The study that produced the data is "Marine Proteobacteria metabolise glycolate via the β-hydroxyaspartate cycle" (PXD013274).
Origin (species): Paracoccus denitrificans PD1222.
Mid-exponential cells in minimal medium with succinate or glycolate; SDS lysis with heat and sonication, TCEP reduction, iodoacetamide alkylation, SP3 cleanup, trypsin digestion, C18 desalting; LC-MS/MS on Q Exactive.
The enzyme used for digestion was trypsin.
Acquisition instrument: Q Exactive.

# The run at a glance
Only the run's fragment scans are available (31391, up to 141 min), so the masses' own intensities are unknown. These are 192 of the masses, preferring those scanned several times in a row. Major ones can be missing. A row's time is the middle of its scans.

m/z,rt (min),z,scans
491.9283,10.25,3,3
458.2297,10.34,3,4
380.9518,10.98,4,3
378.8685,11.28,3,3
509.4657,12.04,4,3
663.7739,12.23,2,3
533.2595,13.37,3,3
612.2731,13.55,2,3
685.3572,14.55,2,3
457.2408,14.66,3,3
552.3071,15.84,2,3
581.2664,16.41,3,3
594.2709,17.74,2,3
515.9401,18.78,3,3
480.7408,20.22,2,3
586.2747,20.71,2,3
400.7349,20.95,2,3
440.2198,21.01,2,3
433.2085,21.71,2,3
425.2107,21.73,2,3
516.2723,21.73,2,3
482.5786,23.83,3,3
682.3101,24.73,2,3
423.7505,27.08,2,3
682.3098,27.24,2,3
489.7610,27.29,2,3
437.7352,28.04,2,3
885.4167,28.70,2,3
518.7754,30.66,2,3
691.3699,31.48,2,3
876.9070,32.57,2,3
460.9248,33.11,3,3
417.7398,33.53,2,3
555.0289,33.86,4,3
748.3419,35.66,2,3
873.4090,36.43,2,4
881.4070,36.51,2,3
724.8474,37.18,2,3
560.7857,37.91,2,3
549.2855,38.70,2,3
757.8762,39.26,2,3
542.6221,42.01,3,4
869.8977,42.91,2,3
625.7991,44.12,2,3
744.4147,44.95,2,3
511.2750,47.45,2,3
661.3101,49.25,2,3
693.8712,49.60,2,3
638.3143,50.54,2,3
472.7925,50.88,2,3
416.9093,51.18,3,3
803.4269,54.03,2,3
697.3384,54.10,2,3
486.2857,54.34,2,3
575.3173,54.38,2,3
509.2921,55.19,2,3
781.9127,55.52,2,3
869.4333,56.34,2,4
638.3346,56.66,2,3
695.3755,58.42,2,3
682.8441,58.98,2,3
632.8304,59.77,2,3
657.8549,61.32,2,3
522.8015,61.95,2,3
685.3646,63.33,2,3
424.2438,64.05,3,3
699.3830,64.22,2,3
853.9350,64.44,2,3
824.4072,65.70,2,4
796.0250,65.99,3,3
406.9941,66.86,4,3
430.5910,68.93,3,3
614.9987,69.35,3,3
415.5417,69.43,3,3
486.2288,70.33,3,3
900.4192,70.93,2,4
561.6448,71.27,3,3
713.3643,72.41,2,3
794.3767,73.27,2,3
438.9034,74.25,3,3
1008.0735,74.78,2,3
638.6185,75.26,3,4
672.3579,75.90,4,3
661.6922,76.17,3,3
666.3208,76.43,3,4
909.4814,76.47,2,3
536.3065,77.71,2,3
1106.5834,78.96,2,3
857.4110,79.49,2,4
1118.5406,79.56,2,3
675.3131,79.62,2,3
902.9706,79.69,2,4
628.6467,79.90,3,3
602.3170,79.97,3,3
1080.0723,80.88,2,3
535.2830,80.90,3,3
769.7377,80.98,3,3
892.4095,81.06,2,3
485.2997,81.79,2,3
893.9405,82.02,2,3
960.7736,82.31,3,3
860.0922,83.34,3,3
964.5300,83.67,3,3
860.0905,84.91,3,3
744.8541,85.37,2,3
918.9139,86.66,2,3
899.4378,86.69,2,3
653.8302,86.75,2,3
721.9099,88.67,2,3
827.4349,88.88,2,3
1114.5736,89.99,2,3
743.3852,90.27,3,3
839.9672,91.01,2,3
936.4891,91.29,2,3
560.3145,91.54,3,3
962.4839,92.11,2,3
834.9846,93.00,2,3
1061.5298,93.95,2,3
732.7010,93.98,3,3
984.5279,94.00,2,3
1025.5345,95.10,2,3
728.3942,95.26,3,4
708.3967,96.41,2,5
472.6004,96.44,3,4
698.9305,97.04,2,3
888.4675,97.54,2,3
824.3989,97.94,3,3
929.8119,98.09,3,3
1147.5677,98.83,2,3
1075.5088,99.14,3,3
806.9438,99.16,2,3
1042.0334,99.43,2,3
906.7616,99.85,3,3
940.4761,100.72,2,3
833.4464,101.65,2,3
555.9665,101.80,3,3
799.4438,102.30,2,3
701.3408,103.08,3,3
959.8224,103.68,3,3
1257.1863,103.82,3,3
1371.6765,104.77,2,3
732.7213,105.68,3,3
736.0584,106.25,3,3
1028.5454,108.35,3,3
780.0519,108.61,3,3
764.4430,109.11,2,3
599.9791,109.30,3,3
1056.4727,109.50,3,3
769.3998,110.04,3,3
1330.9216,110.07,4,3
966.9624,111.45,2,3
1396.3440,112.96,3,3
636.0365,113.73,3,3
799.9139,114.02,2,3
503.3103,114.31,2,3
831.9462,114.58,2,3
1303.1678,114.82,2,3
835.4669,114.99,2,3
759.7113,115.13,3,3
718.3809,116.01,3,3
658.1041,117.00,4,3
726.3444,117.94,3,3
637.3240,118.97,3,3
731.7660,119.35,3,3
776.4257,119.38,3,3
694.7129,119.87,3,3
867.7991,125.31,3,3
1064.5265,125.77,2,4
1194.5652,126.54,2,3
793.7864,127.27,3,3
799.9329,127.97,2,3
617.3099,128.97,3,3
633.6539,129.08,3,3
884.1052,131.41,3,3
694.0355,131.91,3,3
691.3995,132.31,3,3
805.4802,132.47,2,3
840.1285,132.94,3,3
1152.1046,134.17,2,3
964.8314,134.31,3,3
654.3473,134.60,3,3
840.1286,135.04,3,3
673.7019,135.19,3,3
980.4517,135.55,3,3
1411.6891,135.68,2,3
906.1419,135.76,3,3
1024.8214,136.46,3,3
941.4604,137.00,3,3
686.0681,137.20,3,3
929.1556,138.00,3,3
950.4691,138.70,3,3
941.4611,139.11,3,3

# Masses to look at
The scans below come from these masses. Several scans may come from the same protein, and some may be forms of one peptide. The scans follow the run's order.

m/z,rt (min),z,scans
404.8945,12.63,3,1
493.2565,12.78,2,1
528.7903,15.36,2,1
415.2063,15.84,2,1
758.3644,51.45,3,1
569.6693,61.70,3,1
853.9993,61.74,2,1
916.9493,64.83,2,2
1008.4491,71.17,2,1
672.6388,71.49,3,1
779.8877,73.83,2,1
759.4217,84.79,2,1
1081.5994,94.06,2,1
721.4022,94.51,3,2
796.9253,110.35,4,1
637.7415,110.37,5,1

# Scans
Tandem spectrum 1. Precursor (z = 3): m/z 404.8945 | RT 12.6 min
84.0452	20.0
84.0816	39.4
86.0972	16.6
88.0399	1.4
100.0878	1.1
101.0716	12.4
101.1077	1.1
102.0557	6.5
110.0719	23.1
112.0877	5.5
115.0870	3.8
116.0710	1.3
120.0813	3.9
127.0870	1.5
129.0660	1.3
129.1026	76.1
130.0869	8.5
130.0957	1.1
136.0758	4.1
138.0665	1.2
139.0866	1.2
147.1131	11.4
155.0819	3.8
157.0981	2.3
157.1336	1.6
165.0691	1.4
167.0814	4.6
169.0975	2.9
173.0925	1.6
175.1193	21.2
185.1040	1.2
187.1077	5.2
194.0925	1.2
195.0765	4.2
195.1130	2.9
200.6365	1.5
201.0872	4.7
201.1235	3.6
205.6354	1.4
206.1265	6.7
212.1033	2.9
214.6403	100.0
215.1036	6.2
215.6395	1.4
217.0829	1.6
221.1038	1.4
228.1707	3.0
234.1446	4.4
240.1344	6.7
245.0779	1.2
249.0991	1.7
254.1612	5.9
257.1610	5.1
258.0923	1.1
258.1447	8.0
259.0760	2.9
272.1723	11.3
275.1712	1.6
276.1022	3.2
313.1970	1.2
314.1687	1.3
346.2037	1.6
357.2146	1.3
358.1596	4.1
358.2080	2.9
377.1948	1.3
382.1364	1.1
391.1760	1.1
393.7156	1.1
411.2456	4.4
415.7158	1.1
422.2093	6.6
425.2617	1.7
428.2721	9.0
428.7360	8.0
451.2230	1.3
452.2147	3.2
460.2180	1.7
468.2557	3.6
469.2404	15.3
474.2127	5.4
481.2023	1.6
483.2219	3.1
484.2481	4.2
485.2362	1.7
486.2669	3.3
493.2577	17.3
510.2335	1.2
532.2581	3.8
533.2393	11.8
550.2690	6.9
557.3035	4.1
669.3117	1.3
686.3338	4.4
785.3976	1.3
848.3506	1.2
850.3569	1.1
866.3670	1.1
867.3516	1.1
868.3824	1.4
Peak assignments: [(84.0452, "imm E-H2O"), (84.0816, "imm K-NH3"), (86.0972, "imm L/I"), (88.0399, "imm D"), (101.1077, "imm K"), (102.0557, "imm E"), (112.0877, "imm R-NH3"), (175.1193, "y1+"), (206.1265, "y3-NH3++"), (214.6403, "y3++"), (228.1707, "b2+"), (314.1687, "int. EAL"), (357.2146, "b3+"), (358.1596, "int. LED"), (411.2456, "y3-NH3+"), (428.2721, "y3+"), (428.7360, "y7++"), (484.2481, "y8-H2O++"), (493.2577, "y8++"), (557.3035, "y9++"), (785.3976, "b7+")]
Leading candidate: VKEALEDPRR
Est. probability: 99%
Runners-up: none close
Protein: Dihydrolipoyllysine-residue succinyltransferase component of 2-oxoglutarate dehydrogenase complex (Pden_0554, A1AZH2)

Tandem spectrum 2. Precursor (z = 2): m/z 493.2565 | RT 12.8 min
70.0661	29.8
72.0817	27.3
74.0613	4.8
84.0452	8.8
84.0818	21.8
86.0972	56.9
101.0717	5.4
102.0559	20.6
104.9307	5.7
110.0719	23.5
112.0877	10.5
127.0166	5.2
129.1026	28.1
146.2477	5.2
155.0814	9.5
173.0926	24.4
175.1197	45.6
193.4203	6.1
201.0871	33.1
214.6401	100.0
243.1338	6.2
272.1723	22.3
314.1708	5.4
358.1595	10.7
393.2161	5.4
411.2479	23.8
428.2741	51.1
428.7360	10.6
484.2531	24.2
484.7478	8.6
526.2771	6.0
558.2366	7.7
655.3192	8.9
Against scan 1, the neutral mass is about 227.16 Da lighter. Recurring here: that scan's y1+, y3+ and y7++. Shifted by that mass: scan 1's b7+ to 558.2366 (b5+ here).
Peak assignments: [(70.0661, "imm P"), (84.0452, "imm E-H2O"), (86.0972, "imm L/I"), (102.0559, "a1+"), (112.0877, "imm R-NH3"), (173.0926, "a2+"), (175.1197, "y1+"), (201.0871, "b2+"), (243.1338, "int. LE"), (314.1708, "b3+"), (358.1595, "int. LED"), (393.2161, "y6++"), (411.2479, "y3-NH3+"), (428.2741, "y3+"), (428.7360, "y7++"), (484.2531, "precursor-H2O++"), (484.7478, "precursor-NH3++"), (526.2771, "y4-NH3+"), (558.2366, "b5+"), (655.3192, "y5-NH3+")]
Leading candidate: EALEDPRR
Est. probability: 98%
Runners-up: none close
Protein: Dihydrolipoyllysine-residue succinyltransferase component of 2-oxoglutarate dehydrogenase complex (Pden_0554, A1AZH2)

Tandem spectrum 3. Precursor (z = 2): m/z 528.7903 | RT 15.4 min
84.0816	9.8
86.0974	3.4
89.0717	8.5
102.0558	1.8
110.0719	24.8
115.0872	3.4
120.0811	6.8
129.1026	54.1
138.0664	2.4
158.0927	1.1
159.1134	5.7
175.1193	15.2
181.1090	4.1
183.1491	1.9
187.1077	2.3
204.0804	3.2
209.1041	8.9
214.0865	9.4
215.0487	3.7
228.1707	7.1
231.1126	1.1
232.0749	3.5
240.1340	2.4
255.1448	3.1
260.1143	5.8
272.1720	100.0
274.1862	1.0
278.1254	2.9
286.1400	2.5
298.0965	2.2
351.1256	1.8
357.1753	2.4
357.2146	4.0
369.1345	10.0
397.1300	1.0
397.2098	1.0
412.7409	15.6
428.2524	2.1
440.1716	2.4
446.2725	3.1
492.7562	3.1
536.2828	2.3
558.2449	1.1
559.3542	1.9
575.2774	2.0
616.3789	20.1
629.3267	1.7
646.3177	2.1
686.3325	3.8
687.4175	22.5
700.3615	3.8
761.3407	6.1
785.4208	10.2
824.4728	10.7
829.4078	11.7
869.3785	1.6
Relative to scan 1, this peptide measures about 156.10 Da lighter. Shared peaks include scan 1's b2+, b3+ and y1+. Shifted by that mass: that scan's y3+ to 272.1720 (y2+ here).
Peak assignments: [(84.0816, "imm K-NH3"), (86.0974, "imm L/I"), (102.0558, "imm E"), (158.0927, "y1-NH3+"), (175.1193, "y1+"), (228.1707, "b2+"), (255.1448, "y2-NH3+"), (272.1720, "y2+"), (357.2146, "b3+"), (428.2524, "b4+"), (629.3267, "y5+"), (700.3615, "y6+"), (829.4078, "y7+")]
Leading candidate: VKEALEDPR
Est. probability: 98%
Runners-up: none close
Protein: Dihydrolipoyllysine-residue succinyltransferase component of 2-oxoglutarate dehydrogenase complex (Pden_0554, A1AZH2)
Probably co-isolated: AC(cam)HAGLATVR (2+), giving b2+ 232.0749, y2+ 274.1862, b3+ 369.1345, b4+ 440.1716, y4+ 446.2725, y5+ 559.3542, y6+ 616.3789, y7+ 687.4175, y8+ 824.4728

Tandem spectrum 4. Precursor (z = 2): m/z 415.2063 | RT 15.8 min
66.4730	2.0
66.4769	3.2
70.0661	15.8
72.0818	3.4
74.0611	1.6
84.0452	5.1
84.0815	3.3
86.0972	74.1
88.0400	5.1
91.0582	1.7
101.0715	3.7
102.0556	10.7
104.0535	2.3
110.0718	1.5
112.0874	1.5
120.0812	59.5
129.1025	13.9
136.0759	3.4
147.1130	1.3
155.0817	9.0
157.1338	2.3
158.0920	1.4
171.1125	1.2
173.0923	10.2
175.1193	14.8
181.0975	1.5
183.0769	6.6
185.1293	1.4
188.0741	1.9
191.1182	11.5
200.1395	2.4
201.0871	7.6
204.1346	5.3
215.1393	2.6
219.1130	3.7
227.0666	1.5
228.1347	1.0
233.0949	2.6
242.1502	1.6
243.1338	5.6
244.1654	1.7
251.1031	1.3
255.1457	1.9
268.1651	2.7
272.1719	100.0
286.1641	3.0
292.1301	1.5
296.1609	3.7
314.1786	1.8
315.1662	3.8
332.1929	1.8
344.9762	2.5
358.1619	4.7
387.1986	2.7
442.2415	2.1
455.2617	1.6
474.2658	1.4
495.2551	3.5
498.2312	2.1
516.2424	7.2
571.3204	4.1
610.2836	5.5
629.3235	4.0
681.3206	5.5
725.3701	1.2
Compared with scan 2, this peptide measures about 156.10 Da lighter. Recurring here: scan 2's b2+ and y1+. Shifted by that mass, divided by the ion's charge: that scan's y3+ to 272.1719 (y2+ here), y6++ to 315.1662 (y5++ here).
Peak assignments: [(70.0661, "imm P"), (84.0452, "imm E-H2O"), (86.0972, "imm L/I"), (88.0400, "imm D"), (102.0556, "a1+"), (112.0874, "imm R-NH3"), (157.1338, "int. AL-CO"), (158.0920, "y1-NH3+"), (173.0923, "a2+"), (175.1193, "y1+"), (183.0769, "b2-H2O+"), (185.1293, "int. AL"), (201.0871, "b2+"), (215.1393, "int. LE-CO"), (243.1338, "int. LE"), (255.1457, "y2-NH3+"), (272.1719, "y2+"), (296.1609, "b3-H2O+"), (315.1662, "y5++"), (358.1619, "int. LED"), (387.1986, "y3+"), (498.2312, "y4-H2O+"), (516.2424, "y4+"), (629.3235, "y5+")]
Leading candidate: EALEDPR
Est. probability: 99%
Runners-up: none close
Protein: Dihydrolipoyllysine-residue succinyltransferase component of 2-oxoglutarate dehydrogenase complex (Pden_0554, A1AZH2)

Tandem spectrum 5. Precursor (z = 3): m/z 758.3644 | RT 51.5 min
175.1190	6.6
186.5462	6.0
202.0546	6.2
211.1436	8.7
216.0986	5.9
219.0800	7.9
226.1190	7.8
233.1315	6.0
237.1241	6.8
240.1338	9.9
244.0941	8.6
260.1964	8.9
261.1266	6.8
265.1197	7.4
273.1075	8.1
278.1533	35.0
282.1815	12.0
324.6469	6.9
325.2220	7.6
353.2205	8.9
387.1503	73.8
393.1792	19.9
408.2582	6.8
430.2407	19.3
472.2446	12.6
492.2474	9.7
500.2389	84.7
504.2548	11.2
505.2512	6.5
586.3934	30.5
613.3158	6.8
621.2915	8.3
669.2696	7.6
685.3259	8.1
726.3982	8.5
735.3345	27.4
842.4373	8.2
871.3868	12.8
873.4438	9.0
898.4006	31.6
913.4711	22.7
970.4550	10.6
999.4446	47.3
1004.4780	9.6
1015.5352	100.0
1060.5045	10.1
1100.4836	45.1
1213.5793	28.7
Peak assignments: [(261.1266, "y2-NH3+"), (278.1533, "y2+"), (393.1792, "y3+"), (492.2474, "y4+"), (621.2915, "y5+"), (735.3345, "y6+"), (842.4373, "b8+"), (898.4006, "y7+"), (913.4711, "b9+"), (999.4446, "y8+"), (1060.5045, "b10+"), (1100.4836, "y9+"), (1213.5793, "y10+")]
Leading candidate: LKDAQNTAAM(ox)LTTYNEVDMK
Est. probability: 99%
Runners-up: none close
Protein: Dihydrolipoyllysine-residue succinyltransferase component of 2-oxoglutarate dehydrogenase complex (Pden_0554, A1AZH2)

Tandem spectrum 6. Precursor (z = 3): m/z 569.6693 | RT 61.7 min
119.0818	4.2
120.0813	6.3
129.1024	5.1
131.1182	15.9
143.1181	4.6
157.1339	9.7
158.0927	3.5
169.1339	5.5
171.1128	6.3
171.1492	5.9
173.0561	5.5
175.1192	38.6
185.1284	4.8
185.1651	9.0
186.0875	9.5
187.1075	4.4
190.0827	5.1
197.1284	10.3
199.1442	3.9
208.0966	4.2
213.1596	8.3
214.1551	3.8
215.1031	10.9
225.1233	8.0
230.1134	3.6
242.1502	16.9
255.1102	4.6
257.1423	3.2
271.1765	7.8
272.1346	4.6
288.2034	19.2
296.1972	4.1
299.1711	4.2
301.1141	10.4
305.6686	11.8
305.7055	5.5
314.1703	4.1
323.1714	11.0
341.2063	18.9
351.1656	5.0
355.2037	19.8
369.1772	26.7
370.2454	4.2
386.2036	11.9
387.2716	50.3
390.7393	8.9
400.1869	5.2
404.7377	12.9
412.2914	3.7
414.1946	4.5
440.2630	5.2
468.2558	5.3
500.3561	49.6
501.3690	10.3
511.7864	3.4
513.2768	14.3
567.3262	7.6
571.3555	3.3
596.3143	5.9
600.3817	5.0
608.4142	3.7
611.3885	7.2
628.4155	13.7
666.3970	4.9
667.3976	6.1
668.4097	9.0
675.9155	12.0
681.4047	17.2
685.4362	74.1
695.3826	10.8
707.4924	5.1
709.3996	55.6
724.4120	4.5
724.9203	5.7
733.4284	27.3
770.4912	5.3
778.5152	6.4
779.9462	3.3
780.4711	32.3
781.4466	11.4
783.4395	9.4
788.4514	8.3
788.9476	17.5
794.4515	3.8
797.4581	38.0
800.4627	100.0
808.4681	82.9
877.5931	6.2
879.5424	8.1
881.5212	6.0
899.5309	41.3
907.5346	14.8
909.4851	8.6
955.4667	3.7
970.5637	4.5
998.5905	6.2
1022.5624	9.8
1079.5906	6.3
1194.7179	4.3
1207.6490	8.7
Peak assignments: [(158.0927, "y1-NH3+"), (169.1339, "int. PV-CO"), (171.1492, "int. VV-CO"), (173.0561, "int. DG"), (175.1192, "y1+"), (185.1651, "int. IV-CO"), (186.0875, "int. GQ"), (187.1075, "int. VD-CO"), (197.1284, "int. PV"), (199.1442, "int. VV"), (213.1596, "int. IV"), (214.1551, "a2+"), (215.1031, "int. VD"), (225.1233, "b2-NH3+"), (242.1502, "b2+"), (257.1423, "b4++"), (271.1765, "y2-NH3+"), (272.1346, "int. DR"), (288.2034, "y2+"), (296.1972, "int. PVV"), (299.1711, "int. GQI"), (301.1141, "int. DGQ"), (305.6686, "b5++"), (314.1703, "int. VVD"), (355.2037, "b6++"), (370.2454, "y3-NH3+"), (387.2716, "y3+"), (404.7377, "b7++"), (468.2558, "int. DRPV"), (500.3561, "y4+"), (511.7864, "b9++"), (513.2768, "b4+"), (611.3885, "y5-NH3+"), (628.4155, "y5+"), (667.3976, "y12-NH3++"), (668.4097, "y6-NH3+"), (675.9155, "y12++"), (681.4047, "a6+"), (685.4362, "y6+"), (709.3996, "b6+"), (724.9203, "y13-NH3++"), (733.4284, "y13++"), (780.4711, "a7+"), (783.4395, "y7-NH3+"), (788.4514, "y14-H2O++"), (788.9476, "y14-NH3++"), (797.4581, "y14++"), (800.4627, "y7+"), (808.4681, "b7+"), (879.5424, "a8+"), (881.5212, "y8-H2O+"), (899.5309, "y8+"), (907.5346, "b8+"), (1022.5624, "b9+"), (1079.5906, "b10+"), (1194.7179, "y11+"), (1207.6490, "b11+")]
Leading candidate: IQDRPVVVDGQIVIR
Est. probability: 99%
Runners-up: none close
Protein: Dihydrolipoyllysine-residue succinyltransferase component of 2-oxoglutarate dehydrogenase complex (Pden_0554, A1AZH2)

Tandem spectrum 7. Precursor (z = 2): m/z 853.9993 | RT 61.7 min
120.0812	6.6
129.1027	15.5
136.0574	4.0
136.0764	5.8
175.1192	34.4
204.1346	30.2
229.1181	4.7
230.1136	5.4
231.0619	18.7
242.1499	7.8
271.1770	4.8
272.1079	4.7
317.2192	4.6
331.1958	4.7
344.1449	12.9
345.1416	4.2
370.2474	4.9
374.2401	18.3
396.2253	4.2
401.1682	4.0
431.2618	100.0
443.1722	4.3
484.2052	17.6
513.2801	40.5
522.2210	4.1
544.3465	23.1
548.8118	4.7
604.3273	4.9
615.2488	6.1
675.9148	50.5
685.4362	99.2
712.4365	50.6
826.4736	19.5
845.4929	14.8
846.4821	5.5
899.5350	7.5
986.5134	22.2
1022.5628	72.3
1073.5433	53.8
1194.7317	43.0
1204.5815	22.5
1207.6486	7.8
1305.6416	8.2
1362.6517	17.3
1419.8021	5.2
Same neutral mass as scan 6, at another charge and at about the same time. Shared peaks include that scan's b4+, b9+, b11+, y1+, y6+, y8+, y11+ and y12++.
Peak assignments: [(175.1192, "y1+"), (242.1499, "b2+"), (271.1770, "y2-NH3+"), (370.2474, "y3-NH3+"), (396.2253, "b7-NH3++"), (513.2801, "b4+"), (604.3273, "b11++"), (675.9148, "y12++"), (685.4362, "y6+"), (845.4929, "precursor-NH3++"), (899.5350, "y8+"), (1022.5628, "b9+"), (1194.7317, "y11+"), (1207.6486, "b11+"), (1419.8021, "b13+")]
Leading candidate: IQDRPVVVDGQIVIR
Est. probability: 99%
Runners-up: none close
Protein: Dihydrolipoyllysine-residue succinyltransferase component of 2-oxoglutarate dehydrogenase complex (Pden_0554, A1AZH2)

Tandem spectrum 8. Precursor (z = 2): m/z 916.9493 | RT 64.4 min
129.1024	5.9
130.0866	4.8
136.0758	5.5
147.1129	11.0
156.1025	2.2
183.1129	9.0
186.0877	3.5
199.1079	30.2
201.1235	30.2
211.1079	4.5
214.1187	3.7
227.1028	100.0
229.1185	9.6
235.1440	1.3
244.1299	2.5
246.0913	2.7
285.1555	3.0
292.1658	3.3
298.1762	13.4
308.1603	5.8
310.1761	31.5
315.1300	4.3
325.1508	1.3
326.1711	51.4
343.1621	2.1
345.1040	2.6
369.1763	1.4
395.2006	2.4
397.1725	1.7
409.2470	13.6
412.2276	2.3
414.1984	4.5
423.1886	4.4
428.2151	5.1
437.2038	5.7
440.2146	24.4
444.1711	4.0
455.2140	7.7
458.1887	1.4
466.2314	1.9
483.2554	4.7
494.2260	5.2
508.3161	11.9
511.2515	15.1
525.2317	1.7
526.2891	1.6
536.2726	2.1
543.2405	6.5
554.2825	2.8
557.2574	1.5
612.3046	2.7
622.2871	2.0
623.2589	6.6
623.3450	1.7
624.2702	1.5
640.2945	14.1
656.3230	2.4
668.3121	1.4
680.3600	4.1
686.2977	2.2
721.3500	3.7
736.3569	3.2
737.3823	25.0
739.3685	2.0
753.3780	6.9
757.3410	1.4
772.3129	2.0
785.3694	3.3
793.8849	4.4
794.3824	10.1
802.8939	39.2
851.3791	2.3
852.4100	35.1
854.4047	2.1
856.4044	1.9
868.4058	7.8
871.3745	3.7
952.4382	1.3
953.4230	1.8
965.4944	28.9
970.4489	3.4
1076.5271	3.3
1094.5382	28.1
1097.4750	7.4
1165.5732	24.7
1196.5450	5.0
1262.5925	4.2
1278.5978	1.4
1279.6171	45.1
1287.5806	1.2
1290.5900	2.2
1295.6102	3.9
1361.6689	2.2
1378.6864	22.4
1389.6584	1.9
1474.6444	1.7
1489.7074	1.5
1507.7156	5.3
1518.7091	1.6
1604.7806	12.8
Peak assignments: [(129.1024, "y1-H2O+"), (130.0866, "y1-NH3+"), (136.0758, "imm Y"), (147.1129, "y1+"), (186.0877, "int. NA"), (199.1079, "int. PE-CO"), (201.1235, "a2+"), (211.1079, "b2-H2O+"), (214.1187, "int. VN"), (227.1028, "int. PE"), (229.1185, "b2+"), (285.1555, "int. VNA"), (292.1658, "y2-H2O+"), (298.1762, "a3+"), (308.1603, "b3-H2O+"), (310.1761, "y2+"), (315.1300, "int. NAE"), (325.1508, "int. EVN-H2O"), (326.1711, "b3+"), (343.1621, "int. EVN"), (345.1040, "int. DGGD"), (409.2470, "y3+"), (414.1984, "int. EVNA"), (428.2151, "int. NAEI"), (437.2038, "b4-H2O+"), (440.2146, "int. PEVN"), (455.2140, "b4+"), (483.2554, "y9++"), (508.3161, "y4+"), (511.2515, "int. PEVNA"), (526.2891, "a5+"), (536.2726, "b5-H2O+"), (554.2825, "b5+"), (623.3450, "y5+"), (640.2945, "int. PEVNAE"), (680.3600, "y6+"), (721.3500, "b7-H2O+"), (737.3823, "y7+"), (739.3685, "b7+"), (793.8849, "y15-H2O++"), (794.3824, "y15-NH3++"), (802.8939, "y15++"), (851.3791, "b8-NH3+"), (852.4100, "y8+"), (868.4058, "b8+"), (965.4944, "y9+"), (1076.5271, "y10-H2O+"), (1094.5382, "y10+"), (1165.5732, "y11+"), (1262.5925, "y12-NH3+"), (1279.6171, "y12+"), (1361.6689, "y13-NH3+"), (1378.6864, "y13+"), (1489.7074, "y14-H2O+"), (1507.7156, "y14+"), (1604.7806, "y15+")]
Leading candidate: EVPEVNAEIDGGDVVYK
Est. probability: 99%
Runners-up: none close
Protein: Dihydrolipoyllysine-residue succinyltransferase component of 2-oxoglutarate dehydrogenase complex (Pden_0554, A1AZH2)

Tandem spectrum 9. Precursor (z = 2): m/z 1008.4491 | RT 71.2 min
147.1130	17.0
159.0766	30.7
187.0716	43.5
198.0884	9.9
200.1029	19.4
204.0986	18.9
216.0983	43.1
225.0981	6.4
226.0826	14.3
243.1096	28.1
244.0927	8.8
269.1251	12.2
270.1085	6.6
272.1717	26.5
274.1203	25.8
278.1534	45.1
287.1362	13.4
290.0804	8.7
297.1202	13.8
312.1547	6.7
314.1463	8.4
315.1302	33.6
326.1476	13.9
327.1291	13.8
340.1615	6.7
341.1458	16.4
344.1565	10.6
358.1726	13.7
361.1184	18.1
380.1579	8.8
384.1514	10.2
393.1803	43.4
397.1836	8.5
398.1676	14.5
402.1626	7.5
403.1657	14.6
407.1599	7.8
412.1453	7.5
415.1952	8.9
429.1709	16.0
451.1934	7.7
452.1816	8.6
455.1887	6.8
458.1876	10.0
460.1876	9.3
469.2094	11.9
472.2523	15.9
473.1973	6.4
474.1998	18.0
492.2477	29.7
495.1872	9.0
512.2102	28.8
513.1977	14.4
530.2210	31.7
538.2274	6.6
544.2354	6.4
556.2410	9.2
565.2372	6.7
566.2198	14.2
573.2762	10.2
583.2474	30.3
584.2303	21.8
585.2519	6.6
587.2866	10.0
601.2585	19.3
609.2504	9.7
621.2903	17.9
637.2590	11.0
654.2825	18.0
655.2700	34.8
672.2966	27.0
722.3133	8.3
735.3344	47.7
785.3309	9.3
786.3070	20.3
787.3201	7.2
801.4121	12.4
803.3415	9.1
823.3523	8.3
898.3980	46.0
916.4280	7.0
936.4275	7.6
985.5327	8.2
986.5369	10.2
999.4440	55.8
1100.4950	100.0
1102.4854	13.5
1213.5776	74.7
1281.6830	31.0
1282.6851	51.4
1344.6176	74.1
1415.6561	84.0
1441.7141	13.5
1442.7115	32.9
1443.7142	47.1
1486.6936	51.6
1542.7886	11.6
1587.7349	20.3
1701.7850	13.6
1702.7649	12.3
Relative to scan 5, the neutral mass is about 257.19 Da lighter. Recurring here: that scan's y3+, y4+, y5+, y6+, y7+, y8+, y9+ and y10+.
Peak assignments: [(147.1130, "y1+"), (159.0766, "a2+"), (187.0716, "b2+"), (198.0884, "int. NT-H2O"), (200.1029, "int. AQ"), (216.0983, "int. NT"), (226.0826, "int. NE-H2O"), (243.1096, "int. QN"), (244.0927, "int. NE"), (274.1203, "int. AAM"), (278.1534, "y2+"), (287.1362, "a3+"), (297.1202, "b3-H2O+"), (314.1463, "int. AQN"), (315.1302, "b3+"), (326.1476, "int. QNT-H2O"), (344.1565, "int. QNT"), (358.1726, "int. NTAA"), (393.1803, "y3+"), (407.1599, "int. YNE"), (412.1453, "b4-NH3+"), (415.1952, "int. AQNT"), (429.1709, "b4+"), (458.1876, "int. NEVD"), (492.2477, "y4+"), (512.2102, "b5-H2O+"), (513.1977, "b5-NH3+"), (530.2210, "b5+"), (583.2474, "b6-H2O+"), (584.2303, "b6-NH3+"), (601.2585, "b6+"), (621.2903, "y5+"), (654.2825, "b7-H2O+"), (655.2700, "b7-NH3+"), (672.2966, "b7+"), (735.3344, "y6+"), (785.3309, "b8-H2O+"), (786.3070, "b8-NH3+"), (803.3415, "b8+"), (898.3980, "y7+"), (916.4280, "b9+"), (999.4440, "y8+"), (1100.4950, "y9+"), (1213.5776, "y10+"), (1344.6176, "y11+"), (1415.6561, "y12+"), (1486.6936, "y13+"), (1587.7349, "y14+"), (1701.7850, "y15+")]
Leading candidate: DAQNTAAMLTTYNEVDMK
Est. probability: 90%
Runners-up: none close
Protein: Dihydrolipoyllysine-residue succinyltransferase component of 2-oxoglutarate dehydrogenase complex (Pden_0554, A1AZH2)

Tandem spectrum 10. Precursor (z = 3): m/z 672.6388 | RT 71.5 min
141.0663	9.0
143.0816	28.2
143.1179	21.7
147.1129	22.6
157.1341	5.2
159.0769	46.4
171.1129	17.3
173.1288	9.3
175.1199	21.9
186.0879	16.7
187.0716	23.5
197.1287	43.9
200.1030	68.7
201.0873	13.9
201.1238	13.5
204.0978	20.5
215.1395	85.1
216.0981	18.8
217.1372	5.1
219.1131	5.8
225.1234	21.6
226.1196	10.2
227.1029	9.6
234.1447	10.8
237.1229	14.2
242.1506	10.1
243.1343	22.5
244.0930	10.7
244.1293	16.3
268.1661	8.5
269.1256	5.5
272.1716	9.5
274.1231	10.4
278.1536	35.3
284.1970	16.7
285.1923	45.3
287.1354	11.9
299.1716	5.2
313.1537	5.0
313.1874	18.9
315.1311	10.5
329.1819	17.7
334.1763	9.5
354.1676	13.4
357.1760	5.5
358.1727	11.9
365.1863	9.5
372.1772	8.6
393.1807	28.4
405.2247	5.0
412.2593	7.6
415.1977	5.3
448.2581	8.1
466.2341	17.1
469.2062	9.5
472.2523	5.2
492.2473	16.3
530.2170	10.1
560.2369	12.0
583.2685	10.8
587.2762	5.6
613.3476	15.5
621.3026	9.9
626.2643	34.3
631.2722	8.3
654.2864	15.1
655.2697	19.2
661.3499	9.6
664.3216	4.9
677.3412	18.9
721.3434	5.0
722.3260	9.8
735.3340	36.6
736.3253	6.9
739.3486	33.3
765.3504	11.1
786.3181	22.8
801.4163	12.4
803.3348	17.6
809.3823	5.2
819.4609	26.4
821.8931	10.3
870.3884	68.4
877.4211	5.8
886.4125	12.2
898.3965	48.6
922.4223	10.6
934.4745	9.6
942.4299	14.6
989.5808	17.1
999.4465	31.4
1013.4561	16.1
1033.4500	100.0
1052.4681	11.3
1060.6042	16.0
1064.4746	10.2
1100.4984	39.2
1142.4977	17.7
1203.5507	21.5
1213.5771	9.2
The same neutral mass as scan 9, at another charge and at about the same time. Recurring here: scan 9's y2+, y3+, y4+, y6+, y7+, y8+, y9+ and y10+.
Peak assignments: [(147.1129, "y1+"), (159.0769, "a2+"), (187.0716, "b2+"), (226.1196, "int. TAA-H2O"), (244.1293, "int. TAA"), (274.1231, "int. AAM"), (278.1536, "y2+"), (287.1354, "a3+"), (315.1311, "b3+"), (358.1727, "int. NTAA"), (393.1807, "y3+"), (492.2473, "y4+"), (530.2170, "b5+"), (654.2864, "b7-H2O+"), (655.2697, "b7-NH3+"), (735.3340, "y6+"), (803.3348, "b8+"), (898.3965, "y7+"), (942.4299, "y17-NH3++"), (999.4465, "y8+"), (1100.4984, "y9+"), (1213.5771, "y10+")]
Leading candidate: DAQNTAAMLTTYNEVDMK
Est. probability: 99%
Runners-up: none close
Protein: Dihydrolipoyllysine-residue succinyltransferase component of 2-oxoglutarate dehydrogenase complex (Pden_0554, A1AZH2)
Probably co-isolated: AAGLYMIC(cam)TMSK (2+), giving b2+ 143.0816, b3+ 200.1030, y2+ 234.1447, b4+ 313.1874, y3+ 365.1863, y4+ 466.2341, y5+ 626.2643, y6+ 739.3486, y7+ 870.3884, y8+ 1033.4500, y10+ 1203.5507

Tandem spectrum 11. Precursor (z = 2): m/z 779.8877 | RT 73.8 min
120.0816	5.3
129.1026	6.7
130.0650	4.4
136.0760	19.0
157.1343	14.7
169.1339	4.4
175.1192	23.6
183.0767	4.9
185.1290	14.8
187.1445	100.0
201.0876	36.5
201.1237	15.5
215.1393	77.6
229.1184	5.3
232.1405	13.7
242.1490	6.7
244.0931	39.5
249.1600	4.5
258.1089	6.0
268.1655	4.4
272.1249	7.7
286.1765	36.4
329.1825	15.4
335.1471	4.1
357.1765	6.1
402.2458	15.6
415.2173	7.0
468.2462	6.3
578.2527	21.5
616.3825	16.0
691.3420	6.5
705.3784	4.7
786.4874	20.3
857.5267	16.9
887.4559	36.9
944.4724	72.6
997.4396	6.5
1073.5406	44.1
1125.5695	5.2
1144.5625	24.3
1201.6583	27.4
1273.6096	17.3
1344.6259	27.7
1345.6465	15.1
Peak assignments: [(157.1343, "int. LA-CO"), (175.1192, "y1+"), (183.0767, "int. AE-H2O"), (185.1290, "int. LA"), (187.1445, "a2+"), (201.0876, "int. AE"), (215.1393, "b2+"), (258.1089, "int. AEG"), (268.1655, "b3-H2O+"), (272.1249, "int. AEA"), (286.1765, "b3+"), (335.1471, "y2+"), (415.2173, "b4+"), (468.2462, "b5-H2O+"), (578.2527, "y4+"), (691.3420, "y5+"), (887.4559, "y7+"), (944.4724, "y8+"), (1073.5406, "y9+"), (1144.5625, "y10+"), (1273.6096, "y11+"), (1344.6259, "y12+")]
Leading candidate: TLAEAEGPVLGWC(cam)R
Est. probability: 99%
Runners-up: none close
Protein: Beta-lactamase hydrolase-like protein phosphatase-like domain-containing protein (Pden_4702, A1BB69)

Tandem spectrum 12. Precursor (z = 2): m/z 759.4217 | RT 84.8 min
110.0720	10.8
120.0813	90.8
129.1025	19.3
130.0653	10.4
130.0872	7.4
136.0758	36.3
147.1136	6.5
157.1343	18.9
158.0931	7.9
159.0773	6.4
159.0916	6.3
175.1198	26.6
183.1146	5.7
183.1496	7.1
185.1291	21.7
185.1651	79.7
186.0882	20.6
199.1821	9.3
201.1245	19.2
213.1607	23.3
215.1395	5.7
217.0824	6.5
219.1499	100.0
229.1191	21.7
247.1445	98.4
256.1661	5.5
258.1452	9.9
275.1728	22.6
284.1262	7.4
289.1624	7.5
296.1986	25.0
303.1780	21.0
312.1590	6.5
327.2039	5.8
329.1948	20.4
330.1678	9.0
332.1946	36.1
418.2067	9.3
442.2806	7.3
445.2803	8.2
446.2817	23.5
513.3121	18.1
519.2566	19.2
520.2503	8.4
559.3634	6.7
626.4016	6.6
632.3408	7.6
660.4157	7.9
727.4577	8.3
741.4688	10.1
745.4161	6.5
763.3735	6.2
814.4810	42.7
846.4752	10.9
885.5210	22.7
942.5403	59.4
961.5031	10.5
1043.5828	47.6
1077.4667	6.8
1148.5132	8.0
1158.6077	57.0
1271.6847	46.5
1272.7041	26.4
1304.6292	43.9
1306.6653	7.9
Peak assignments: [(120.0813, "imm F"), (157.1343, "int. IA-CO"), (158.0931, "y1-NH3+"), (159.0773, "int. TG"), (175.1198, "y1+"), (185.1291, "int. IA"), (185.1651, "int. VI-CO"), (201.1245, "int. ID-CO"), (213.1607, "int. VI"), (215.1395, "int. TI"), (217.0824, "int. DT"), (219.1499, "a2+"), (229.1191, "int. ID"), (247.1445, "b2+"), (312.1590, "int. IDT-H2O"), (329.1948, "y3+"), (330.1678, "int. IDT"), (442.2806, "y4+"), (513.3121, "y5+"), (626.4016, "y6+"), (727.4577, "y7+"), (814.4810, "y8+"), (885.5210, "y9+"), (942.5403, "y10+"), (1043.5828, "y11+"), (1158.6077, "y12+"), (1271.6847, "y13+")]
Leading candidate: FVIDTGASTIALGPR
Est. probability: 99%
Runners-up: none close
Protein: TIGR02281 family clan AA aspartic protease (Pden_0905, A1B0H2)

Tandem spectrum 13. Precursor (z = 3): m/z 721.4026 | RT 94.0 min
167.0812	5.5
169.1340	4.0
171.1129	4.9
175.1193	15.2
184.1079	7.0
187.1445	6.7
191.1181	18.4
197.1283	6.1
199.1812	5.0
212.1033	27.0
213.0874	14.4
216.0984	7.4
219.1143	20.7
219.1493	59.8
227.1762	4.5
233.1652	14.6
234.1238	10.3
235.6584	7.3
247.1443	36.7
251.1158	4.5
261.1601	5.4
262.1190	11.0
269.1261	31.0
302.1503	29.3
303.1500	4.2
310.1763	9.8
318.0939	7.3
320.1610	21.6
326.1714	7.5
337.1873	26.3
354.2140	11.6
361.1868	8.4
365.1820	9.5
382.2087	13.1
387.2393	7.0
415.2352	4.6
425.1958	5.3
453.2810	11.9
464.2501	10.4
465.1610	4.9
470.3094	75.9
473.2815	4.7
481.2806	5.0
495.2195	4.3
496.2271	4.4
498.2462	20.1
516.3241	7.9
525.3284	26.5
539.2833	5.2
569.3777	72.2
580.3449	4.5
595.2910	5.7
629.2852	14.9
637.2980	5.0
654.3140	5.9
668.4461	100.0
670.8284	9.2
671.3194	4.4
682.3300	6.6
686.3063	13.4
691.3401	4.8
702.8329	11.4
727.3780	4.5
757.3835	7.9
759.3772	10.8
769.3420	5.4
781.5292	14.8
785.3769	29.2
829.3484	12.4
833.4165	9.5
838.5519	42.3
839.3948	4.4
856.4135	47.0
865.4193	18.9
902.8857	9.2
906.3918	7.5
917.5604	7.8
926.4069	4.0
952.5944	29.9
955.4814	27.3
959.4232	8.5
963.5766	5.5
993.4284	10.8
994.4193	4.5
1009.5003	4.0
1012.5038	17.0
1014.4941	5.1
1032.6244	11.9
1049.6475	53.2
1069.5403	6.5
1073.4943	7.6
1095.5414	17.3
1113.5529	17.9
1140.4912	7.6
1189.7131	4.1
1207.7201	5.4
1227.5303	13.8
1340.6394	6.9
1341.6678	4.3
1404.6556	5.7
Peak assignments: [(169.1340, "int. VP-CO"), (171.1129, "int. VA"), (175.1193, "y1+"), (184.1079, "int. PN-CO"), (197.1283, "int. VP"), (212.1033, "int. PN"), (234.1238, "a2+"), (235.6584, "y4++"), (262.1190, "b2+"), (269.1261, "int. PNG"), (361.1868, "b3+"), (382.2087, "int. PNGL"), (425.1958, "int. VHMG"), (453.2810, "y4-NH3+"), (470.3094, "y4+"), (481.2806, "int. PNGLV"), (498.2462, "b4+"), (525.3284, "y10++"), (569.3777, "y5+"), (580.3449, "int. PNGLVV"), (629.2852, "b5+"), (654.3140, "b13-NH3++"), (668.4461, "y6+"), (682.3300, "b14-H2O++"), (686.3063, "b6+"), (691.3401, "b14++"), (757.3835, "a7+"), (781.5292, "y7+"), (785.3769, "b7+"), (838.5519, "y8+"), (839.3948, "b8-NH3+"), (856.4135, "b8+"), (952.5944, "y9+"), (955.4814, "b9+"), (1012.5038, "b10+"), (1032.6244, "y10-NH3+"), (1049.6475, "y10+"), (1095.5414, "b11-H2O+"), (1113.5529, "b11+"), (1189.7131, "y12-H2O+"), (1207.7201, "y12+")]
Leading candidate: NFVHMGVAVGTPNGLVVPVVR
Est. probability: 99%
Runners-up: none close
Protein: Dihydrolipoyllysine-residue succinyltransferase component of 2-oxoglutarate dehydrogenase complex (Pden_0554, A1AZH2)
Probably co-isolated: FVLFSDDLSFSHDDTQYK (3+), giving b2+ 247.1443, y2+ 310.1763, y4+ 539.2833, y6+ 769.3420, y7+ 906.3918, y8+ 993.4284, y9+ 1140.4912, y10+ 1227.5303

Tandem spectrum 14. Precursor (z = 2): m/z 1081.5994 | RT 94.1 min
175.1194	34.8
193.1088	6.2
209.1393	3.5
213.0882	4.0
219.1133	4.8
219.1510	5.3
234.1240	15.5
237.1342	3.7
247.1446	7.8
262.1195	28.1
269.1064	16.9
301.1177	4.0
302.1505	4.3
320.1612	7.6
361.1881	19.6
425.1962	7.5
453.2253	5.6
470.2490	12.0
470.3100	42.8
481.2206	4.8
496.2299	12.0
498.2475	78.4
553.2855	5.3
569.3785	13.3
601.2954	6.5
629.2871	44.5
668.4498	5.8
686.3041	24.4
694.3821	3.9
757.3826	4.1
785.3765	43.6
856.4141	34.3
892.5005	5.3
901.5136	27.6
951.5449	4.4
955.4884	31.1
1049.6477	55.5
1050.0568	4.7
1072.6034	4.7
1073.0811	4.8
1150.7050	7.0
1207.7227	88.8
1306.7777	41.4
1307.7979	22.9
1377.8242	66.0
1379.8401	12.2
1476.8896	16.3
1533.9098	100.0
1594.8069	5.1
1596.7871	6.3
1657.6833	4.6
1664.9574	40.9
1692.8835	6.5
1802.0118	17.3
The same neutral mass as scan 13, in a different charge state and at about the same time. Shared peaks include scan 13's b8+, b9+, y1+, y4+, y5+, y6+, y10+ and y12+.
Peak assignments: [(175.1194, "y1+"), (209.1393, "int. VH-CO"), (219.1510, "int. FV-CO"), (234.1240, "a2+"), (237.1342, "int. VH"), (247.1446, "int. FV"), (262.1195, "b2+"), (269.1064, "int. HM"), (361.1881, "b3+"), (425.1962, "int. VHMG"), (470.2490, "a4+"), (470.3100, "y4+"), (481.2206, "b4-NH3+"), (498.2475, "b4+"), (569.3785, "y5+"), (601.2954, "a5+"), (629.2871, "b5+"), (668.4498, "y6+"), (686.3041, "b6+"), (757.3826, "a7+"), (785.3765, "b7+"), (856.4141, "b8+"), (892.5005, "y18-H2O++"), (901.5136, "y18++"), (955.4884, "b9+"), (1049.6477, "y10+"), (1072.6034, "precursor-H2O++"), (1073.0811, "precursor-NH3++"), (1150.7050, "y11+"), (1207.7227, "y12+"), (1306.7777, "y13+"), (1377.8242, "y14+"), (1476.8896, "y15+"), (1533.9098, "y16+"), (1664.9574, "y17+"), (1692.8835, "b17+"), (1802.0118, "y18+")]
Leading candidate: NFVHMGVAVGTPNGLVVPVVR
Est. probability: 99%
Runners-up: none close
Protein: Dihydrolipoyllysine-residue succinyltransferase component of 2-oxoglutarate dehydrogenase complex (Pden_0554, A1AZH2)

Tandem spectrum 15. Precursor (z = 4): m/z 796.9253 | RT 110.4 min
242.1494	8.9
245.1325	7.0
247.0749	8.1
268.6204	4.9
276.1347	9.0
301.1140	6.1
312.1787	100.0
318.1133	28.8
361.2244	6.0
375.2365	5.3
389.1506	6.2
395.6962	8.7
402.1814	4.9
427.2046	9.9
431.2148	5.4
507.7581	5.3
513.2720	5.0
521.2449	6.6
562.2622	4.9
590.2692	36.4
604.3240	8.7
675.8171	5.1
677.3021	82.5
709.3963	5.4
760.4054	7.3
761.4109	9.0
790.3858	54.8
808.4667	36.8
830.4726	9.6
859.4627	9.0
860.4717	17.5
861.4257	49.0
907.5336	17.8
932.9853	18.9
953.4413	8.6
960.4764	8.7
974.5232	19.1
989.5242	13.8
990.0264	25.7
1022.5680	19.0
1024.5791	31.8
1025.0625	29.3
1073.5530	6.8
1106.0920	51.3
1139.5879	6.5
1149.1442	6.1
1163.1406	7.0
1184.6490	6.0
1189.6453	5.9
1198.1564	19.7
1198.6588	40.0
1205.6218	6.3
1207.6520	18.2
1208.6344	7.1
Against scan 6, the neutral mass is about 1477.69 Da heavier. Shared peaks include that scan's b2+, b4+, b6+, b7+, b8+, b9+ and b11+.
Peak assignments: [(242.1494, "b2+"), (301.1140, "int. DGQ"), (312.1787, "y2+"), (395.6962, "y6++"), (427.2046, "y3+"), (431.2148, "y7++"), (513.2720, "b4+"), (590.2692, "y4+"), (604.3240, "b11++"), (677.3021, "y5+"), (709.3963, "b6+"), (790.3858, "y6+"), (808.4667, "b7+"), (861.4257, "y7+"), (907.5336, "b8+"), (932.9853, "y15++"), (974.5232, "y8+"), (989.5242, "y16++"), (990.0264, "y16++ iso1"), (1022.5680, "b9+"), (1024.5791, "b18++"), (1073.5530, "y18-NH3++"), (1106.0920, "b19++"), (1139.5879, "y19++"), (1189.6453, "b11-H2O+"), (1198.1564, "b21++"), (1198.6588, "b21++ iso1"), (1207.6520, "b11+")]
Leading candidate: IQDRPVVVDGQIVIRPMMYLALSYDHR
Est. probability: 99%
Runners-up: none close
Protein: Dihydrolipoyllysine-residue succinyltransferase component of 2-oxoglutarate dehydrogenase complex (Pden_0554, A1AZH2)

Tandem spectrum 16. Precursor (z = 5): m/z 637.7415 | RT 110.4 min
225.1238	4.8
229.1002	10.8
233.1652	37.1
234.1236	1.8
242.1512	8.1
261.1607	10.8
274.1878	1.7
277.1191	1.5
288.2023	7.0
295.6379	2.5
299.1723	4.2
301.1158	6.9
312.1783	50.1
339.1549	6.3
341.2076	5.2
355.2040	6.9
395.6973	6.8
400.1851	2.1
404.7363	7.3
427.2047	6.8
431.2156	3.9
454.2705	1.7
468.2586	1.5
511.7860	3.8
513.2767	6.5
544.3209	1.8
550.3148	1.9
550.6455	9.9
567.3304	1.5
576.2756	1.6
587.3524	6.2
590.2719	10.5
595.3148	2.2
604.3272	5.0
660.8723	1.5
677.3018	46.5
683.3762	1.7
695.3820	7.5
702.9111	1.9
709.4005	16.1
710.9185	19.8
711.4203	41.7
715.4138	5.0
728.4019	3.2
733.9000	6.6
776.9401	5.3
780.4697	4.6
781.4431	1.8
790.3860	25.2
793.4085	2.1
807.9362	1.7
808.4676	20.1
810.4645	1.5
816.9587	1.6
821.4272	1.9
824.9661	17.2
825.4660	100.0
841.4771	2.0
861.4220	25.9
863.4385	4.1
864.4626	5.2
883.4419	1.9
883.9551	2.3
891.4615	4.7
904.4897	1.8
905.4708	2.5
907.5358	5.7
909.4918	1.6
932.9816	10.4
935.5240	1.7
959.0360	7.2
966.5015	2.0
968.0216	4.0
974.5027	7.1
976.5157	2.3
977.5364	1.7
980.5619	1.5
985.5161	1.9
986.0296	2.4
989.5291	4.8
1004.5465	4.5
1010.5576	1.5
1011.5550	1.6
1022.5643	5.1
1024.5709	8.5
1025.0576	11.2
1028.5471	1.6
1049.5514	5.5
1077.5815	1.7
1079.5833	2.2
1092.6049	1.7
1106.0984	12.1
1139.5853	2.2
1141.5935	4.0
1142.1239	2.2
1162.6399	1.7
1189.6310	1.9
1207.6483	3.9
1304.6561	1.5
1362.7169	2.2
Same neutral mass as scan 15, at another charge and at about the same time. Shared peaks include that scan's y6+, y6++, y7+, y7++, y8+, y15++, y16++ and y19++.
Peak assignments: [(225.1238, "b2-NH3+"), (229.1002, "int. PM"), (242.1512, "b2+"), (295.6379, "y4++"), (299.1723, "int. GQI"), (301.1158, "int. DGQ"), (312.1783, "y2+"), (339.1549, "y5++"), (355.2040, "b6++"), (395.6973, "y6++"), (400.1851, "int. VDGQ"), (404.7363, "b7++"), (427.2047, "y3+"), (431.2156, "y7++"), (454.2705, "b8++"), (468.2586, "int. DRPV"), (511.7860, "b9++"), (513.2767, "b4+"), (590.2719, "y4+"), (595.3148, "b11-H2O++"), (604.3272, "b11++"), (660.8723, "b12++"), (677.3018, "y5+"), (683.3762, "b18+++"), (709.4005, "b6+"), (780.4697, "a7+"), (790.3860, "y6+"), (808.4676, "b7+"), (861.4220, "y7+"), (883.4419, "y14++"), (907.5358, "b8+"), (932.9816, "y15++"), (959.0360, "b17++"), (974.5027, "y8+"), (989.5291, "y16++"), (1004.5465, "b9-H2O+"), (1022.5643, "b9+"), (1024.5709, "b18++"), (1079.5833, "b10+"), (1106.0984, "b19++"), (1139.5853, "y19++"), (1162.6399, "b20++"), (1189.6310, "b11-H2O+"), (1207.6483, "b11+")]
Leading candidate: IQDRPVVVDGQIVIRPMMYLALSYDHR
Est. probability: 99%
Runners-up: none close
Protein: Dihydrolipoyllysine-residue succinyltransferase component of 2-oxoglutarate dehydrogenase complex (Pden_0554, A1AZH2)

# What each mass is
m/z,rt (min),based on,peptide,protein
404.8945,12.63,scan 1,VKEALEDPRR,Dihydrolipoyllysine-residue succinyltransferase component of 2-oxoglutarate dehydrogenase complex (A1AZH2)
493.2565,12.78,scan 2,EALEDPRR,Dihydrolipoyllysine-residue succinyltransferase component of 2-oxoglutarate dehydrogenase complex (A1AZH2)
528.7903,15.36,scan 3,VKEALEDPR,Dihydrolipoyllysine-residue succinyltransferase component of 2-oxoglutarate dehydrogenase complex (A1AZH2)
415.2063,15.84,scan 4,EALEDPR,Dihydrolipoyllysine-residue succinyltransferase component of 2-oxoglutarate dehydrogenase complex (A1AZH2)
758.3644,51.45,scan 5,LKDAQNTAAM(ox)LTTYNEVDMK,Dihydrolipoyllysine-residue succinyltransferase component of 2-oxoglutarate dehydrogenase complex (A1AZH2)
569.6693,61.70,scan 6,IQDRPVVVDGQIVIR,Dihydrolipoyllysine-residue succinyltransferase component of 2-oxoglutarate dehydrogenase complex (A1AZH2)
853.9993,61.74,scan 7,IQDRPVVVDGQIVIR,Dihydrolipoyllysine-residue succinyltransferase component of 2-oxoglutarate dehydrogenase complex (A1AZH2)
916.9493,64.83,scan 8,EVPEVNAEIDGGDVVYK,Dihydrolipoyllysine-residue succinyltransferase component of 2-oxoglutarate dehydrogenase complex (A1AZH2)
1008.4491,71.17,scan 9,DAQNTAAMLTTYNEVDMK,Dihydrolipoyllysine-residue succinyltransferase component of 2-oxoglutarate dehydrogenase complex (A1AZH2)
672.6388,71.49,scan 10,DAQNTAAMLTTYNEVDMK,Dihydrolipoyllysine-residue succinyltransferase component of 2-oxoglutarate dehydrogenase complex (A1AZH2)
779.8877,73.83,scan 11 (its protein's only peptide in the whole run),TLAEAEGPVLGWC(cam)R,Beta-lactamase hydrolase-like protein phosphatase-like domain-containing protein (A1BB69) (rests on one peptide)
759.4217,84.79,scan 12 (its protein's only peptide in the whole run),FVIDTGASTIALGPR,TIGR02281 family clan AA aspartic protease (A1B0H2) (rests on one peptide)
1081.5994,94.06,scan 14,NFVHMGVAVGTPNGLVVPVVR,Dihydrolipoyllysine-residue succinyltransferase component of 2-oxoglutarate dehydrogenase complex (A1AZH2)
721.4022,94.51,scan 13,NFVHMGVAVGTPNGLVVPVVR,Dihydrolipoyllysine-residue succinyltransferase component of 2-oxoglutarate dehydrogenase complex (A1AZH2)
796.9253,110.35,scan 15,IQDRPVVVDGQIVIRPMMYLALSYDHR,Dihydrolipoyllysine-residue succinyltransferase component of 2-oxoglutarate dehydrogenase complex (A1AZH2)
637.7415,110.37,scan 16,IQDRPVVVDGQIVIRPMMYLALSYDHR,Dihydrolipoyllysine-residue succinyltransferase component of 2-oxoglutarate dehydrogenase complex (A1AZH2)

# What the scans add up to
- Scans 1, 2, 3, 4, 5, 6, 7, 8, 9, 10, 13, 14, 15 and 16: 10 peptides of Dihydrolipoyllysine-residue succinyltransferase component of 2-oxoglutarate dehydrogenase complex (Pden_0554, A1AZH2). These scans cover residues 297-316, 353-390, 456-482 and 496-505 of its 510 residues.